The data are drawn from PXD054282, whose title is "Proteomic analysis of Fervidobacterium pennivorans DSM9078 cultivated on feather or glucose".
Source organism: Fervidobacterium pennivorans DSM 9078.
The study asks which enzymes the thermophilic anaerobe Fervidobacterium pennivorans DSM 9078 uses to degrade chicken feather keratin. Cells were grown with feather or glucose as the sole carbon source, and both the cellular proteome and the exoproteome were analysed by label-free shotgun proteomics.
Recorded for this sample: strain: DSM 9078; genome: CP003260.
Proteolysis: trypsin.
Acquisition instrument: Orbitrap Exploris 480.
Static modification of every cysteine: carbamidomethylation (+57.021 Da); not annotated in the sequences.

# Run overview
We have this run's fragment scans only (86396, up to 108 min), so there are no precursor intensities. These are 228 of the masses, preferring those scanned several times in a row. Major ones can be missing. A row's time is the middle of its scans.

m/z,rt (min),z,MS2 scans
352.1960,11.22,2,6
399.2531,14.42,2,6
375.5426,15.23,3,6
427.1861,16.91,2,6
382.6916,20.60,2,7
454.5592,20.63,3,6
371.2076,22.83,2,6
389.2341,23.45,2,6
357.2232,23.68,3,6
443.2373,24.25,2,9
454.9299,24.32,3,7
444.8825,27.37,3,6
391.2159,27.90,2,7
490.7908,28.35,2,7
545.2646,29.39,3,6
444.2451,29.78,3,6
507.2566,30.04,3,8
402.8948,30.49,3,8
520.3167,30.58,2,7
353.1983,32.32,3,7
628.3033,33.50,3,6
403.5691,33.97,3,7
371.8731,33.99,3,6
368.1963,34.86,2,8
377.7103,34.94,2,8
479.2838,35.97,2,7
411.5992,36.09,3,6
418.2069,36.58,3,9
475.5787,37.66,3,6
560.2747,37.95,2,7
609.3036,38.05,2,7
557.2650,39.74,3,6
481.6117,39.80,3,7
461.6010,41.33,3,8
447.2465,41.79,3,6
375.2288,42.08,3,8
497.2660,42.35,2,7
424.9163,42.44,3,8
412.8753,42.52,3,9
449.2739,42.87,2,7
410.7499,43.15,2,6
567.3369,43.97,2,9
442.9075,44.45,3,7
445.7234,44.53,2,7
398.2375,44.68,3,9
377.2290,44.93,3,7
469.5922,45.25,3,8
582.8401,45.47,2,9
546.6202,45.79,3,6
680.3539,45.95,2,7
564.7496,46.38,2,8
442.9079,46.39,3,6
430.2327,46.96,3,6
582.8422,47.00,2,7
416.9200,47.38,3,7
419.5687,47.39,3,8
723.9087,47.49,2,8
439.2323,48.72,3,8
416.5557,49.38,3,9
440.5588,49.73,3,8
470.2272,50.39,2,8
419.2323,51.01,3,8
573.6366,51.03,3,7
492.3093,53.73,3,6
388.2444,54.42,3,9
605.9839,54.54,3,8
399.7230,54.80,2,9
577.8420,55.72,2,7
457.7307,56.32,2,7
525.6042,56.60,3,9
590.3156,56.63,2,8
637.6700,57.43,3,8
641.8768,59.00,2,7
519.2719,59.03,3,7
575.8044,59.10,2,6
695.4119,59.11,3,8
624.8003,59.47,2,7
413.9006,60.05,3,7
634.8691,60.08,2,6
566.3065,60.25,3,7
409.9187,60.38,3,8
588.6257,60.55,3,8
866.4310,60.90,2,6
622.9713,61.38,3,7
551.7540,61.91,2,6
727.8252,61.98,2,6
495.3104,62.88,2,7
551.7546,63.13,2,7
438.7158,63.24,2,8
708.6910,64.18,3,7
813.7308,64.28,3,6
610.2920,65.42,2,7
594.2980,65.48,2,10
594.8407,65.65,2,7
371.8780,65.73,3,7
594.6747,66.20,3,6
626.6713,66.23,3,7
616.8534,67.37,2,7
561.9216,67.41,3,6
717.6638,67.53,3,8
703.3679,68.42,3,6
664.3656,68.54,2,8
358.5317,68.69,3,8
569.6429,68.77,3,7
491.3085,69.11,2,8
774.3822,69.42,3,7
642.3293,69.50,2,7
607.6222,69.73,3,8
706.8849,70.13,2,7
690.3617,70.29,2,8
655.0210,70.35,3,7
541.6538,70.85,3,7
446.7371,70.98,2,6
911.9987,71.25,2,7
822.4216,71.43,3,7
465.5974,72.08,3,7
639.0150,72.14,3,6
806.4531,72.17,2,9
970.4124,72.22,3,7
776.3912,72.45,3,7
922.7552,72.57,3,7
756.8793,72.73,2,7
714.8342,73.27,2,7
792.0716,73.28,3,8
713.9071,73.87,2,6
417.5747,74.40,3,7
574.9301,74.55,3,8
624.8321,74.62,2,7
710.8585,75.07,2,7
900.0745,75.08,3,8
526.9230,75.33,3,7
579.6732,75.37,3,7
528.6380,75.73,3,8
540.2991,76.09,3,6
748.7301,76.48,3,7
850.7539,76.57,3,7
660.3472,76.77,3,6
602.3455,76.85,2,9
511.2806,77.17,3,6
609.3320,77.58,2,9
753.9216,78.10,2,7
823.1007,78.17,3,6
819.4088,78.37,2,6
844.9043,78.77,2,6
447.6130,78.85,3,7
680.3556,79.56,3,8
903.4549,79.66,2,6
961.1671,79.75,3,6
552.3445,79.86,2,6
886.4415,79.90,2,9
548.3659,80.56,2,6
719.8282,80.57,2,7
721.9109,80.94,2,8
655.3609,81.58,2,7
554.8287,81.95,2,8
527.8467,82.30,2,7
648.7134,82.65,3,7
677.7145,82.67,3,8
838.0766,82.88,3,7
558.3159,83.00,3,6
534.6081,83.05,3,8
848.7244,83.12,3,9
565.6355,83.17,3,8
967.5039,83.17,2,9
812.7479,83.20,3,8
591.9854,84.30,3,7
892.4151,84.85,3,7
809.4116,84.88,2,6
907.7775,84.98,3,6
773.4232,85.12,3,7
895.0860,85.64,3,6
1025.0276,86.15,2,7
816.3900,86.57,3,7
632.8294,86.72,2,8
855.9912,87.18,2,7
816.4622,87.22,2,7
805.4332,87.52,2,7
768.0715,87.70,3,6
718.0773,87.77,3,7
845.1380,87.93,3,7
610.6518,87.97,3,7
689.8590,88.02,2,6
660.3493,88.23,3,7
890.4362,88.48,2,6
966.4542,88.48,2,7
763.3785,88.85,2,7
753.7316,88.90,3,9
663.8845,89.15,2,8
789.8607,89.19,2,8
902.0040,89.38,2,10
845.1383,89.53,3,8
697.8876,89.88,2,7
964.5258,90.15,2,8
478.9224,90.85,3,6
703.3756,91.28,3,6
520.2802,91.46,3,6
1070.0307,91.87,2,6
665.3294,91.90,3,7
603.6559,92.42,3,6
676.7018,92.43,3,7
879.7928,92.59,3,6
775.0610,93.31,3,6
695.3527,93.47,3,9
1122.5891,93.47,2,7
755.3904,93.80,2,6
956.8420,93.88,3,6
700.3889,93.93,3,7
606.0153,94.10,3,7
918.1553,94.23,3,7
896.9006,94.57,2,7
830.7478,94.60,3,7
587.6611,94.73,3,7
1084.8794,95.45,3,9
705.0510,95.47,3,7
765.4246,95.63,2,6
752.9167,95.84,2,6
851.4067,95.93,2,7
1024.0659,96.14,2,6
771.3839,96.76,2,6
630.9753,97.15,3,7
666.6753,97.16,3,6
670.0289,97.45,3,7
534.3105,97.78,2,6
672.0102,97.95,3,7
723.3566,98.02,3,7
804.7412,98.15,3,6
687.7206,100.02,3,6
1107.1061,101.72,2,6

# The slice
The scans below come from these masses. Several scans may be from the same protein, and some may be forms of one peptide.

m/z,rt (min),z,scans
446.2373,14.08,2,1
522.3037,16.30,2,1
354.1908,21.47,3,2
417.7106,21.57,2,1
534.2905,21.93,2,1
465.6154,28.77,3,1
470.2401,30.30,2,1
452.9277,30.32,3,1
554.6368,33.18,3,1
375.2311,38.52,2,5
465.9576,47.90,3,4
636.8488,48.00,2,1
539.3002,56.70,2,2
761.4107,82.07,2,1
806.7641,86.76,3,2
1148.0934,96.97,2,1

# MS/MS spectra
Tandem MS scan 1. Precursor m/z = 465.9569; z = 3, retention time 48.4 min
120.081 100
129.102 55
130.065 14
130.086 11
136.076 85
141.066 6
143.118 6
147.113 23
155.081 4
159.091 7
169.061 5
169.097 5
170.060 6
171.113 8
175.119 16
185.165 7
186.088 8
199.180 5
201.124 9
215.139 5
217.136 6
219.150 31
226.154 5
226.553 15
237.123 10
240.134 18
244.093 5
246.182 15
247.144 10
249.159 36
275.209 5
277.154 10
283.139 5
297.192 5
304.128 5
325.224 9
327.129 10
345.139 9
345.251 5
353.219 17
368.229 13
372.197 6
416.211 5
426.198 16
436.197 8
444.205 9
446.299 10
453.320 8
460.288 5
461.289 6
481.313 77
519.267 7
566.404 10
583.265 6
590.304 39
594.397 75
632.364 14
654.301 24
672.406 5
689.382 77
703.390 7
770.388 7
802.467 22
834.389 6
Identified fragments: y1 +K (147.113); y2 +V (246.182); y3 +V (345.251); y4 +T (446.299); y6 +GE (632.364); y7 +G (689.382); y8 +L (802.467); b2 +KP (226.154); b3 +A (297.192); b4 +A (368.229); b5 +I (481.313); b6 +I (594.397); y1-H2O (129.102); y1-NH3 (130.086); y4-NH3²⁺ (215.139); a5 (453.320); a6 (566.404); int. PAA (240.134); int. GGE (244.093); int. GGET (345.139); int. PAAI (353.219)
Peptide call: KPAAIILGGETVVK, probability 99%
Protein: glycerate 2-kinase (Ferpe_1487, H9UDG3)

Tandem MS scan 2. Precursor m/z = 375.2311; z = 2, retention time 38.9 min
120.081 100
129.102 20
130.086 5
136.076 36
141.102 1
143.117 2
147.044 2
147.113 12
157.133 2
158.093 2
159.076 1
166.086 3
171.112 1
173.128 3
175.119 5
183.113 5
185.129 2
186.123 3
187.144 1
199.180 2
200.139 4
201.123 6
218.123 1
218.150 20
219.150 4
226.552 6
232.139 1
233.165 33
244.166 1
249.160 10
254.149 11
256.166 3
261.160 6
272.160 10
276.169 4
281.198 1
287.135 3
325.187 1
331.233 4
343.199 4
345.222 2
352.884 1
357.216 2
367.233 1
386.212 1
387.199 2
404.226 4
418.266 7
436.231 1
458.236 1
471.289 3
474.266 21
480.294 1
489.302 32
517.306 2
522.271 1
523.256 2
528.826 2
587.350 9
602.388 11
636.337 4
Identified fragments: y1 +K (147.113); y2 +A (218.150); y3 +I (331.233); y4 +S (418.266); y5 +A (489.302); y6 +L (602.388); b2 +FL (261.160); y1-H2O (129.102); y1-NH3 (130.086); y2-H2O (200.139); y2-NH3 (201.123); y5-H2O (471.289); a2 (233.165); int. LA-CO (157.133); int. AS (159.076); int. LA (185.129); int. LAS-H2O (254.149); int. LAS (272.160); int. ASIA (343.199); Imm-F (120.081)
Peptide call: FLASIAK, probability 99%
Protein: glycerate 2-kinase (Ferpe_1487, H9UDG3)

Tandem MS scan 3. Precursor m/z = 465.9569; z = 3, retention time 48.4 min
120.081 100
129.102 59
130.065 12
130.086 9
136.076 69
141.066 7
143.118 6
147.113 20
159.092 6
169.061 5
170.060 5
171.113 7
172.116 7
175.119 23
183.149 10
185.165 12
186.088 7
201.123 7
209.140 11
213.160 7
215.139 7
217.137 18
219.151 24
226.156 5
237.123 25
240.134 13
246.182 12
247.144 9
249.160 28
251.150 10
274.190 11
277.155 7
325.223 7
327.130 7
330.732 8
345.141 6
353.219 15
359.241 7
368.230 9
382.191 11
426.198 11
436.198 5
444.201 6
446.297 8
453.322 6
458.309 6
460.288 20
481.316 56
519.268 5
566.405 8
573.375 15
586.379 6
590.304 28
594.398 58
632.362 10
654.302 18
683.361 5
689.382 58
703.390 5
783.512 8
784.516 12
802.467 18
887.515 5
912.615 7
Same precursor as scan 1 and at about the same time. Shared peaks include scan 1's b5, b6, y1, y2, y4, y6, y7 and y8.
Identified fragments: y1 +K (147.113); y2 +V (246.182); y4 +TV (446.297); y6 +GE (632.362); y7 +G (689.382); y8 +L (802.467); b2 +KP (226.156); b4 +AA (368.230); b5 +I (481.316); b6 +I (594.398); y1-H2O (129.102); y1-NH3 (130.086); y4-NH3²⁺ (215.139); a5 (453.322); a6 (566.405); int. PAA (240.134); int. GGET (345.141); int. PAAI (353.219)
Peptide call: KPAAIILGGETVVK, probability 99%
Protein: glycerate 2-kinase (Ferpe_1487, H9UDG3)
Probable second peptide in the scan: MLHVKPILTIAR, 3+, precursor 464.62. Ions: y1 (175.119); y3 (359.241); b3 (382.191); y4 (460.288); y5 (573.375); y7 (783.512)

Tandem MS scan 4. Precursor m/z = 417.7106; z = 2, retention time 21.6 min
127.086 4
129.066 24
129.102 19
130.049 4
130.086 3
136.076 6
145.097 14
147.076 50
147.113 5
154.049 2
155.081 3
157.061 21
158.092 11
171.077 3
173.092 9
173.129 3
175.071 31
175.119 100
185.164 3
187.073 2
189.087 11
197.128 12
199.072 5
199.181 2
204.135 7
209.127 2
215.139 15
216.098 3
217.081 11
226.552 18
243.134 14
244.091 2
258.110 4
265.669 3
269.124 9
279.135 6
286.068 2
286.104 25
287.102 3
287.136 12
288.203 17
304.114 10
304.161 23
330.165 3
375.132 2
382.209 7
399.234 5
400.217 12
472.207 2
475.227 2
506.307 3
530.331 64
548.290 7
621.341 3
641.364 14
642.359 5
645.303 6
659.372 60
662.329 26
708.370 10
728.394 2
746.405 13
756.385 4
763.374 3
Identified fragments: y1 +R (175.119); y2 +L (288.203); y4 +EM (548.290); y5 +N (662.329); y6 +T (763.374); b2 +AT (173.092); b3 +N (287.136); y1-NH3 (158.092); y5-NH3 (645.303); b2-H2O (155.081); b3-H2O (269.124); a2 (145.097); int. NEM (375.132)
Peptide call: ATNEMLR, probability 95%
Protein: glycerate 2-kinase (Ferpe_1487, H9UDG3)

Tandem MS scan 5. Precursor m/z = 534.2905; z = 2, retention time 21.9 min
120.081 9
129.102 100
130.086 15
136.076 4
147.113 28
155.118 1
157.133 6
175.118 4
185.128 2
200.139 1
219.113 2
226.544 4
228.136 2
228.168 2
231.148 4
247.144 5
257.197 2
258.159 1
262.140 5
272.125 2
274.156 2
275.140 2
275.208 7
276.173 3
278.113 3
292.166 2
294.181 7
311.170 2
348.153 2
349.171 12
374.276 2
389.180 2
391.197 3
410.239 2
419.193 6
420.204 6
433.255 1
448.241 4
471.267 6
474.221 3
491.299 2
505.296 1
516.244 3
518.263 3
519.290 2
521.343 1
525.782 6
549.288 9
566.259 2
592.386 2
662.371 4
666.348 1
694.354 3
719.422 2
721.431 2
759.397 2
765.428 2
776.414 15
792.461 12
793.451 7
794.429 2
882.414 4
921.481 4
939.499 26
Identified fragments: y1 +K (147.113); y2 +D (262.140); y3 +S (349.171); y4 +V (448.241); y5 +T (549.288); y6 +I (662.371); y7 +N (776.414); b2 +KY (292.166); b4 +NI (519.290); y1-H2O (129.102); y1-NH3 (130.086); y7-NH3 (759.397); b2-H2O (274.156); b2-NH3 (275.140); b3-NH3 (389.180); a4 (491.299); p-NH3²⁺ (525.782); int. YNI (391.197); Imm-Y (136.076)
Peptide call: KYNITVSDK, probability 99%
Protein: glycerate 2-kinase (Ferpe_1487, H9UDG3)

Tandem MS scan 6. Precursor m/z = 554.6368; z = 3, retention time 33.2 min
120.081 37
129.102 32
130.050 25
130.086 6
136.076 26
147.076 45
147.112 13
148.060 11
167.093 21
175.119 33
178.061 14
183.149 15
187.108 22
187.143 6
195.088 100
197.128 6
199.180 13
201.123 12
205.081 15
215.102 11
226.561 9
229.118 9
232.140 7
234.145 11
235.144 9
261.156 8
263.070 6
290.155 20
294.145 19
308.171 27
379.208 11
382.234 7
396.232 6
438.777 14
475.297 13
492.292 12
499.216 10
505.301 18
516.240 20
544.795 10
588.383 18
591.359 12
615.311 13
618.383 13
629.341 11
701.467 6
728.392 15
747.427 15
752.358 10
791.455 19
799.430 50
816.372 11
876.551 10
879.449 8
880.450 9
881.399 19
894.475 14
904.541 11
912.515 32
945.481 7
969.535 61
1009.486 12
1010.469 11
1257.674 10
Identified fragments: y1 +R (175.119); y4 +ATK (475.297); y5 +I (588.383); y6 +L (701.467); y11 (1257.674); y11²⁺ (629.341); b2 +GH (195.088); a2 (167.093)
Peptide call: GHPIPDENTLIATKR, probability 90%
Protein: glycerate 2-kinase (Ferpe_1487, H9UDG3)

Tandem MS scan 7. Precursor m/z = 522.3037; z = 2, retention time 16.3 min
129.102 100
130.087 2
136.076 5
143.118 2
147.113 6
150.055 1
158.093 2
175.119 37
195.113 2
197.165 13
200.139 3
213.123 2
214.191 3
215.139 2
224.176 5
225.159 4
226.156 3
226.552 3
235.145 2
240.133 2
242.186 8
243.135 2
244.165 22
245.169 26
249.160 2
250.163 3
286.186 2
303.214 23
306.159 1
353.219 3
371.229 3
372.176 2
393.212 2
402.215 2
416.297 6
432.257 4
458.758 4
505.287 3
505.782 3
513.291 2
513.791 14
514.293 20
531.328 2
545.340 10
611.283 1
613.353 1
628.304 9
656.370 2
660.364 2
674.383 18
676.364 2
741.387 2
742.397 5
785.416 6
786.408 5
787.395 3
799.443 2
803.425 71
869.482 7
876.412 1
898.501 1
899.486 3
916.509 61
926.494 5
Identified fragments: y1 +R (175.119); y2 +K (303.214); y3 +I (416.297); y4 +D (531.328); y5 +E (660.364); b5 (628.304); b6 +I (741.387); b7 +K (869.482); y1-NH3 (158.093); y2-NH3 (286.186); y4-NH3 (514.293); y6-NH3 (799.443); b5-NH3 (611.283); a2 (200.139); p-H2O²⁺ (513.291); p-NH3²⁺ (513.791)
Peptide call: NLREDIKR, probability 99%
Protein: glycerate 2-kinase (Ferpe_1487, H9UDG3)

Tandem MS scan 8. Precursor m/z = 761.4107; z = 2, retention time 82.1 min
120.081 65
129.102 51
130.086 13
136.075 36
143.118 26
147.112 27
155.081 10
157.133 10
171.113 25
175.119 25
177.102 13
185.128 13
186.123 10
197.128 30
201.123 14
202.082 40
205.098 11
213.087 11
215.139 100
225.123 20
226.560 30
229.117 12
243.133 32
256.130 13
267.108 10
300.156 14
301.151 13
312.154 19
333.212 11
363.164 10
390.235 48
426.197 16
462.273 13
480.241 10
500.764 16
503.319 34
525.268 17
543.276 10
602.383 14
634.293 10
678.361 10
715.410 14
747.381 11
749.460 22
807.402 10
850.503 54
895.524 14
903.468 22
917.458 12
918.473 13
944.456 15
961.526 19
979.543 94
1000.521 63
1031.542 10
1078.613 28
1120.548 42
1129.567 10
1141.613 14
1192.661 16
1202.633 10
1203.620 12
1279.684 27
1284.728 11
Identified fragments: y1 +K (147.112); y3 +SV (333.212); y4 +G (390.235); y5 +I (503.319); y6 +V (602.383); y7 +F (749.460); y8 +T (850.503); y9 +E (979.543); y10 +V (1078.613); y11 +N (1192.661); y12 +S (1279.684); b2 +EL (243.133); b5 +SNV (543.276); y1-H2O (129.102); y1-NH3 (130.086); y9-H2O (961.526); b2-H2O (225.123); b3-H2O (312.154); b4-H2O (426.197); b5-H2O (525.268); a2 (215.139); int. LS (201.123); int. SN (202.082); int. VE (229.117); int. SNV (301.151); Imm-F (120.081)
Peptide call: ELSNVETFVIGSVK, probability 99%
Protein: glycerate 2-kinase (Ferpe_1487, H9UDG3)
Probable second peptide in the scan: AVETPFELVECAR, 2+, precursor 760.87. Ions: b2 (171.113); y1 (175.119); b3 (300.156); y5 (634.293); y6 (747.381); y9 (1120.548)

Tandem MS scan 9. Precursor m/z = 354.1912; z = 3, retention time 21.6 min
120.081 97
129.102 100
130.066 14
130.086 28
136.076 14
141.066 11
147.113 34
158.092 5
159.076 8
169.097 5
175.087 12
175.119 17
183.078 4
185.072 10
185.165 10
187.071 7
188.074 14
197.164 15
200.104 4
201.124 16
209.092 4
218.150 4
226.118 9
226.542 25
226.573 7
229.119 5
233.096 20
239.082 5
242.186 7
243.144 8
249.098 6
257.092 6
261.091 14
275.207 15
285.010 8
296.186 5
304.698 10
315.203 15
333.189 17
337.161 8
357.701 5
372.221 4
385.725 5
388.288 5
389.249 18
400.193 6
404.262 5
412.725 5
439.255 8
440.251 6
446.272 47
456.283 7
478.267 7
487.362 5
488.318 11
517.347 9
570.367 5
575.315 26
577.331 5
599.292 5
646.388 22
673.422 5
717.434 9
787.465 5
Identified fragments: y1 +K (147.113); y2 +A (218.150); y3 +P (315.203); y4 +Y (478.267); y5 +V (577.331); y6²⁺ +H (357.701); y1-H2O (129.102); y1-NH3 (130.086); y2-NH3 (201.124); int. AQH (337.161); Imm-F (120.081); Imm-Y (136.076)
Peptide call: FAQHVYPAK, probability 99%
Protein: glycerate 2-kinase (Ferpe_1487, H9UDG3)

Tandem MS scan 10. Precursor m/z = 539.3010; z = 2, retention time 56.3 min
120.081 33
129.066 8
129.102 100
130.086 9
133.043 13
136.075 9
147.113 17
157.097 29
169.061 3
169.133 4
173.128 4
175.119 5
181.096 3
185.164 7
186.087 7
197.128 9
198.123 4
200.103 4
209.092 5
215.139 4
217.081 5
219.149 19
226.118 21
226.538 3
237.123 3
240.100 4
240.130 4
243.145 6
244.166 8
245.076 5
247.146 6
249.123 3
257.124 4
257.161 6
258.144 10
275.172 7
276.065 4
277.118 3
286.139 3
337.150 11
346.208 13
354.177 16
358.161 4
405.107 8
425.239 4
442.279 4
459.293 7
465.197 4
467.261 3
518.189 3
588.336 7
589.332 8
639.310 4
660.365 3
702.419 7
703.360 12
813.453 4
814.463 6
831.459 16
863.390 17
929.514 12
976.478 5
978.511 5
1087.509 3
Identified fragments: y1 +K (147.113); y5 (589.332); y6 +L (702.419); y7 +E (831.459); y8 +F (978.511); b2 +VF (247.146); y1-H2O (129.102); y1-NH3 (130.086); y7-H2O (813.453); a2 (219.149); Imm-F (120.081)
Peptide call: VFELTNNLK, probability 99%
Protein: glycerate 2-kinase (Ferpe_1487, H9UDG3)

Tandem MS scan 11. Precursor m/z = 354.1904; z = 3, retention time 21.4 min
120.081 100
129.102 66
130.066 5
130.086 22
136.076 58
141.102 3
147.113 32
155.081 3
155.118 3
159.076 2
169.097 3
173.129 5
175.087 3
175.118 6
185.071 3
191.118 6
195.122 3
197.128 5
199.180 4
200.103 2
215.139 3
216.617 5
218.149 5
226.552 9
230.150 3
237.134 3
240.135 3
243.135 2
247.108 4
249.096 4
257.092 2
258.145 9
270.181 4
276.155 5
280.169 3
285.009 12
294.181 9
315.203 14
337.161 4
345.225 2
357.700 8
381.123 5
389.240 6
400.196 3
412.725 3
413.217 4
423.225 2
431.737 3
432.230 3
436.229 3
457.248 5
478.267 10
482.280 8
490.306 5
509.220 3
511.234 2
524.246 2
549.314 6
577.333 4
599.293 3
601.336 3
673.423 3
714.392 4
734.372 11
Same precursor as scan 9 and at about the same time. Shared peaks include scan 9's y1, y2, y3, y4, y5 and y6²⁺.
Identified fragments: y1 +K (147.113); y2 +A (218.149); y3 +P (315.203); y4 +Y (478.267); y5 +V (577.333); y6 +H (714.392); y6²⁺ (357.700); y8²⁺ +AQ (457.248); y1-H2O (129.102); y1-NH3 (130.086); y7-NH3²⁺ (413.217); a2 (191.118); int. PA-CO (141.102); int. PA (169.097); int. AQ (200.103); int. HV (237.134); int. AQH (337.161); int. HVY (400.196); int. AQHV (436.229); Imm-F (120.081); Imm-Y (136.076)
Peptide call: FAQHVYPAK, probability 99%
Protein: glycerate 2-kinase (Ferpe_1487, H9UDG3)

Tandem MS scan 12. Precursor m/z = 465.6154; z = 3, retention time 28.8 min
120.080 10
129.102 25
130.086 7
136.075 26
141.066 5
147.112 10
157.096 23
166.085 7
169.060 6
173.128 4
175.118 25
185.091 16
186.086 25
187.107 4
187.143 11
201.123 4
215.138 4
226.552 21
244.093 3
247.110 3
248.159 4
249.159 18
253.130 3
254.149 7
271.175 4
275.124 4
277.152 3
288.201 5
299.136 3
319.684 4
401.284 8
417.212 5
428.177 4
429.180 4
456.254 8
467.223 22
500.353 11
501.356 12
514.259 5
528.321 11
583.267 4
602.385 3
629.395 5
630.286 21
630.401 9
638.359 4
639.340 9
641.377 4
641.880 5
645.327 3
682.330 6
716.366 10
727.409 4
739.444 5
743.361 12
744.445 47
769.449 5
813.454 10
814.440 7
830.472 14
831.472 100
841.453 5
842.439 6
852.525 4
Identified fragments: y1 +K (147.112); y2 +T (248.159); y6 (602.385); y7 +H (739.444); y8 +I (852.525); y12²⁺ (641.377); b2 +IS (201.123); y1-H2O (129.102); y1-NH3 (130.086); y4-NH3²⁺ (215.138); a2 (173.128); y12²⁺ iso1 (641.880)
Peptide call: ISDKVIHGVVVTK, probability 90%
Protein: glycerate 2-kinase (Ferpe_1487, H9UDG3)
Probable second peptide in the scan: PSNEVIIR, 2+, precursor 464.26. Ions: y1 (175.118); b2 (185.091); y2 (288.201); b3 (299.136); y3 (401.284); b4 (428.177); y4 (500.353); y5 (629.395); y7 (830.472)

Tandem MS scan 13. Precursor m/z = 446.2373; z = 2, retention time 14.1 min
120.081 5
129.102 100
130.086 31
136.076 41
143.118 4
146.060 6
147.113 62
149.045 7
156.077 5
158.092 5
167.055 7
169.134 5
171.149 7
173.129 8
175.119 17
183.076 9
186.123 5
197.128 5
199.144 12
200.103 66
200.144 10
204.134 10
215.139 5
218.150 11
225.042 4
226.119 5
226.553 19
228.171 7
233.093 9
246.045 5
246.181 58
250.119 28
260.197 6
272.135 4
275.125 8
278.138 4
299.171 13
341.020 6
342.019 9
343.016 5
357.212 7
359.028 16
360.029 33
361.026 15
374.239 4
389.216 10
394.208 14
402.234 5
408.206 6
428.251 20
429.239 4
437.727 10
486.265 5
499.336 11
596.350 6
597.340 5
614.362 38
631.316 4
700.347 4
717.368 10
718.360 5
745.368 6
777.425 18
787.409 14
Identified fragments: y1 +K (147.113); y2 +V (246.181); y4 +RP (499.336); y5 +D (614.362); y6 +Y (777.425); y6²⁺ (389.216); b4²⁺ (275.125); b6 +PV (745.368); y1-H2O (129.102); y1-NH3 (130.086); y2-H2O (228.171); y5-H2O (596.350); y5-NH3 (597.340); y5-NH3²⁺ (299.171); a2 (250.119); a6 (717.368); p-NH3²⁺ (437.727); Imm-Y (136.076)
Peptide call: NYDRPVK, probability 99%
Protein: glycerate 2-kinase (Ferpe_1487, H9UDG3)

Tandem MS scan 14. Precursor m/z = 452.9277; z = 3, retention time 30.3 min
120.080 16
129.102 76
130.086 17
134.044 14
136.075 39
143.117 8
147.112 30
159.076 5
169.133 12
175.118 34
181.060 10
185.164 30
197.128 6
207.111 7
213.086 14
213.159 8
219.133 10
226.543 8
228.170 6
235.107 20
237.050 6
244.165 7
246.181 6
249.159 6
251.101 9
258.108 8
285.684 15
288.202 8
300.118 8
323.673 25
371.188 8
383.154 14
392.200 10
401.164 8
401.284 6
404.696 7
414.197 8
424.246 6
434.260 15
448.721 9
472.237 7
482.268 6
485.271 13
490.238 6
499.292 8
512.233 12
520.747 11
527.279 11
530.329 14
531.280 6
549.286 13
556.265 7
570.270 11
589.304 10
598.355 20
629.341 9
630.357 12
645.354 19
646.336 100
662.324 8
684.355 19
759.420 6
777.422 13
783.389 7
Identified fragments: y1 +K (147.112); y2 +V (246.181); y4 +ST (434.260); y5 +D (549.286); y6 +P (646.336); y6²⁺ (323.673); y7 +L (759.420); b2 +VK (228.170); b4 +QE (485.271); b5 +I (598.355); y1-H2O (129.102); y1-NH3 (130.086); y5-H2O (531.280); int. PDS (300.118); int. QEI (371.188); int. PDST (401.164)
Peptide call: VKQEILPDSTVK, probability 99%
Protein: glycerate 2-kinase (Ferpe_1487, H9UDG3)

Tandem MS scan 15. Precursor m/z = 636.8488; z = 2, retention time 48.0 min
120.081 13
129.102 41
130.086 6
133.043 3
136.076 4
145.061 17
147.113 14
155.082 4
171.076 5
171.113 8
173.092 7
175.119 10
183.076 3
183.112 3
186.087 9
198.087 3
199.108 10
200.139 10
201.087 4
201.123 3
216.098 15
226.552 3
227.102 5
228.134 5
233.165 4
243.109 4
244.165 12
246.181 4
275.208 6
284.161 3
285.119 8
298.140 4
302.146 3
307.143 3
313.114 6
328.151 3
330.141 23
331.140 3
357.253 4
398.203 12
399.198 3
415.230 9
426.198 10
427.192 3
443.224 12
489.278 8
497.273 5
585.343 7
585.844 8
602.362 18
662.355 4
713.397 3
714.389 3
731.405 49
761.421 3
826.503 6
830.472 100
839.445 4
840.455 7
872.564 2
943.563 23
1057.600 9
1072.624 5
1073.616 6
Identified fragments: y1 +R (175.119); y4 +NTV (489.278); y5 +I (602.362); y6 +E (731.405); y7 +V (830.472); y8 +I (943.563); y9 +N (1057.600); b2 +SG (145.061); b3 +A (216.098); b4 +N (330.141); b5 +I (443.224); y6-H2O (713.397); b3-H2O (198.087); b4-NH3 (313.114); b5-NH3 (426.198); a4 (302.146); a5 (415.230); int. TV-H2O (183.112); int. AN (186.087); int. NI-CO (200.139); int. TV (201.123); int. NI (228.134); int. GAN (243.109)
Peptide call: SGANIVEINTVR, probability 99%
Protein: glycerate 2-kinase (Ferpe_1487, H9UDG3)

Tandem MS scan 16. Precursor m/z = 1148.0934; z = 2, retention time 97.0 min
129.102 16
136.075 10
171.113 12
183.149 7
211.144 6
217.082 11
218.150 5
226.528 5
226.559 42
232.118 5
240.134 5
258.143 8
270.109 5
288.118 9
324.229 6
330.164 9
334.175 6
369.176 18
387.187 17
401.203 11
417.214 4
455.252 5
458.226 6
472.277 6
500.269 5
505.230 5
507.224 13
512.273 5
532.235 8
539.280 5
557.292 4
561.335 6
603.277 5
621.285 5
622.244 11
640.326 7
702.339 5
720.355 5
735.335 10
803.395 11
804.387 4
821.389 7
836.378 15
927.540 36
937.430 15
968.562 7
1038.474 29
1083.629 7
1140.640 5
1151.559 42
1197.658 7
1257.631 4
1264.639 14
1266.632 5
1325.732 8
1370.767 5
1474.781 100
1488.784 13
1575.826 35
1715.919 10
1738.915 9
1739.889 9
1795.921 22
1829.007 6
Identified fragments: y2 +AK (218.150); y4 +CE (507.224); y5 +D (622.244); y6 +L (735.335); y7 +T (836.378); y8 +T (937.430); y9 +T (1038.474); y10 +L (1151.559); y11 +I (1264.639); y13 +PL (1474.781); y14 +T (1575.826); y15 +Y (1738.915); y16 +G (1795.921); b2 +VA (171.113); b3 +S (258.143); b4 +E (387.187); b5 +L (500.269); b6 +G (557.292); b7 +Y (720.355); b8 +T (821.389); y1-H2O (129.102); y3-NH3 (330.164); b3-H2O (240.134); b4-H2O (369.176); b6-H2O (539.280); b7-H2O (702.339); b8-H2O (803.395); a5 (472.277); int. PL-CO (183.149); int. PL (211.144); int. SE (217.082); int. ASE-H2O (270.109); int. ASE (288.118); int. PLI (324.229); int. LGY (334.175); int. ASEL (401.203); Imm-Y (136.075)
Peptide call: VASELGYTPLILTTTLDCEAK, probability 99%
Protein: glycerate 2-kinase (Ferpe_1487, H9UDG3)

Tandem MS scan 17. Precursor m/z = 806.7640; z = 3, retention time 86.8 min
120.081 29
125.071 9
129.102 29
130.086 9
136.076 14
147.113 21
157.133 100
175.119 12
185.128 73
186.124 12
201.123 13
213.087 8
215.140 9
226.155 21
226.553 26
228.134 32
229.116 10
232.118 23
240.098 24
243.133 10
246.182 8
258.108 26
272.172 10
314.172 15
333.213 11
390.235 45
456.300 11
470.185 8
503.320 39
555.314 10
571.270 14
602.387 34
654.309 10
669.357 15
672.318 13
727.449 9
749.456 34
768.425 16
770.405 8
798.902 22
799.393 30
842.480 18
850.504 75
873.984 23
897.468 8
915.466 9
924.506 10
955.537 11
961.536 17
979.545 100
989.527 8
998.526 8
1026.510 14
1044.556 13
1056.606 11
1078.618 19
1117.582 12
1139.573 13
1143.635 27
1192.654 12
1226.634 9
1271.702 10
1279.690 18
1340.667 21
Relative to scan 8, this peptide measures about 896.46 Da heavier. The peaks in common include scan 8's y5, y6, y7, y8, y9, y10, y11 and y12.
Identified fragments: y1 +K (147.113); y2 +V (246.182); y3 +S (333.213); y4 +G (390.235); y5 +I (503.320); y6 +V (602.387); y7 +F (749.456); y8 +T (850.504); y9 +E (979.545); y10 +V (1078.618); y11 +N (1192.654); y12 +S (1279.690); y16²⁺ (873.984); y17²⁺ +T (924.506); y20²⁺ +EQE (1117.582); b2 +AL (185.128); b3 +E (314.172); b5 +QE (571.270); b6 +T (672.318); b8 +PK (897.468); b9 +E (1026.510); b11 +LS (1226.634); b12 +N (1340.667); y1-H2O (129.102); y1-NH3 (130.086); y9-H2O (961.536); y19-NH3²⁺ (1044.556); b6-H2O (654.309); a2 (157.133); int. LS (201.123); int. LE-CO (215.140); int. PK (226.155); int. EQ-H2O (240.098); int. LE (243.133); int. EQ (258.108); int. PKELS (555.314); int. PKELSN (669.357); Imm-F (120.081)
Peptide call: ALEQETPKELSNVETFVIGSVK, probability 99%
Protein: glycerate 2-kinase (Ferpe_1487, H9UDG3)

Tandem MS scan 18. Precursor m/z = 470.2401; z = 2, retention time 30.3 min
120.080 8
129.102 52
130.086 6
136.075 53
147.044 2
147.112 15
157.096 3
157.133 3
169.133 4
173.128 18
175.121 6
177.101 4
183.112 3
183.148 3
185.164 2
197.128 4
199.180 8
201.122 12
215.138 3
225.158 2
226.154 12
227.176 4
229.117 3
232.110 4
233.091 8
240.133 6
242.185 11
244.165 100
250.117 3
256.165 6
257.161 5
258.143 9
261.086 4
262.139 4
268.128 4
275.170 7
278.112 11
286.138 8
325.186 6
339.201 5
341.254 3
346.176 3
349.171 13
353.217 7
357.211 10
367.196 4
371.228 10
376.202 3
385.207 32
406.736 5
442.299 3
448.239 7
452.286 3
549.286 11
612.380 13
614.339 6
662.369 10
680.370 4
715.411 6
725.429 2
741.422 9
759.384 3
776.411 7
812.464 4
Compared with scan 5, the neutral mass is about 128.10 Da lighter. Recurring here: scan 5's y1, y2, y3, y4, y5, y6 and y7.
Identified fragments: y1 +K (147.112); y2 +D (262.139); y3 +S (349.171); y4 +V (448.239); y5 +T (549.286); y6 +I (662.369); y7 +N (776.411); b2 +YN (278.112); y1-H2O (129.102); y1-NH3 (130.086); y7-NH3 (759.384); b2-NH3 (261.086); a2 (250.117); Imm-Y (136.075)
Peptide call: YNITVSDK, probability 90%
Protein: glycerate 2-kinase (Ferpe_1487, H9UDG3)

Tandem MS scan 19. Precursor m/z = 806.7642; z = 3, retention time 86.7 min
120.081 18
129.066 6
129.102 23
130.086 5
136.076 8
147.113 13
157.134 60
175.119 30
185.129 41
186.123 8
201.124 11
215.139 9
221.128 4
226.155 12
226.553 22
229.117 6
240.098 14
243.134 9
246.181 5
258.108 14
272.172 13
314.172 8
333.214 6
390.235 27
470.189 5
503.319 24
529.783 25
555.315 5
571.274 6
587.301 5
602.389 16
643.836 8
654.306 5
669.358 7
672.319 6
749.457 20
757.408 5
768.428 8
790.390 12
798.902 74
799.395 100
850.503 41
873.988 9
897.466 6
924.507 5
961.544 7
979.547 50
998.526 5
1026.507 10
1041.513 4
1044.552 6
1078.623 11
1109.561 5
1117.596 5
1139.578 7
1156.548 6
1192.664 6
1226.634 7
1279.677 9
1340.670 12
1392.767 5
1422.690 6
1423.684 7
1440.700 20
Same precursor as scan 17 and at about the same time. Recurring here: scan 17's y7, y8, y9, y10, y11, y12, y16²⁺ and y17²⁺.
Identified fragments: y1 +K (147.113); y2 +V (246.181); y3 +S (333.214); y4 +G (390.235); y5 +I (503.319); y6 +V (602.389); y7 +F (749.457); y8 +T (850.503); y9 +E (979.547); y10 +V (1078.623); y11 +N (1192.664); y12 +S (1279.677); y13 +L (1392.767); y16²⁺ +PKE (873.988); y17²⁺ +T (924.507); b2 +AL (185.129); b3 +E (314.172); b5 +QE (571.274); b6 +T (672.319); b8 +PK (897.466); b9 +E (1026.507); b11 +LS (1226.634); b12 +N (1340.670); y1-H2O (129.102); y1-NH3 (130.086); y9-H2O (961.544); y19-NH3²⁺ (1044.552); b6-H2O (654.306); a2 (157.134); int. LS (201.124); int. LE-CO (215.139); int. PK (226.155); int. VE (229.117); int. EQ-H2O (240.098); int. LE (243.134); int. EQ (258.108); int. PKELS (555.315); int. PKELSN (669.358); Imm-F (120.081)
Peptide call: ALEQETPKELSNVETFVIGSVK, probability 99%
Protein: glycerate 2-kinase (Ferpe_1487, H9UDG3)

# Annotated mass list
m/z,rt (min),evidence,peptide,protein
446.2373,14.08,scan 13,NYDRPVK,glycerate 2-kinase (H9UDG3)
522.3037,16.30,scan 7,NLREDIKR,glycerate 2-kinase (H9UDG3)
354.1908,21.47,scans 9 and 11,FAQHVYPAK,glycerate 2-kinase (H9UDG3)
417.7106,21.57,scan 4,ATNEMLR,glycerate 2-kinase (H9UDG3)
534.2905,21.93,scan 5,KYNITVSDK,glycerate 2-kinase (H9UDG3)
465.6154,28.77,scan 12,ISDKVIHGVVVTK,glycerate 2-kinase (H9UDG3)
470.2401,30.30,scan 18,YNITVSDK,glycerate 2-kinase (H9UDG3)
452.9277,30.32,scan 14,VKQEILPDSTVK,glycerate 2-kinase (H9UDG3)
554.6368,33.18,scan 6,GHPIPDENTLIATKR,glycerate 2-kinase (H9UDG3)
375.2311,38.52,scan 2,FLASIAK,glycerate 2-kinase (H9UDG3)
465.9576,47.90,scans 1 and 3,KPAAIILGGETVVK,glycerate 2-kinase (H9UDG3)
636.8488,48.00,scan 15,SGANIVEINTVR,glycerate 2-kinase (H9UDG3)
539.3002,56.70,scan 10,VFELTNNLK,glycerate 2-kinase (H9UDG3)
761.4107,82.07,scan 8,ELSNVETFVIGSVK,glycerate 2-kinase (H9UDG3)
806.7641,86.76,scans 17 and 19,ALEQETPKELSNVETFVIGSVK,glycerate 2-kinase (H9UDG3)
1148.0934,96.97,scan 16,VASELGYTPLILTTTLDCEAK,glycerate 2-kinase (H9UDG3)

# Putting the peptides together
- Scans 1, 2, 3, 4, 5, 6, 7, 8, 9, 10, 11, 12, 13, 14, 15, 16, 17, 18 and 19: 16 peptides of glycerate 2-kinase (Ferpe_1487, H9UDG3). These scans cover residues 5-12, 17-28, 60-66, 69-81, 98-121, 160-171, 182-190, 228-236, 240-261, 270-290, 295-301 and 305-325 of its 426 residues.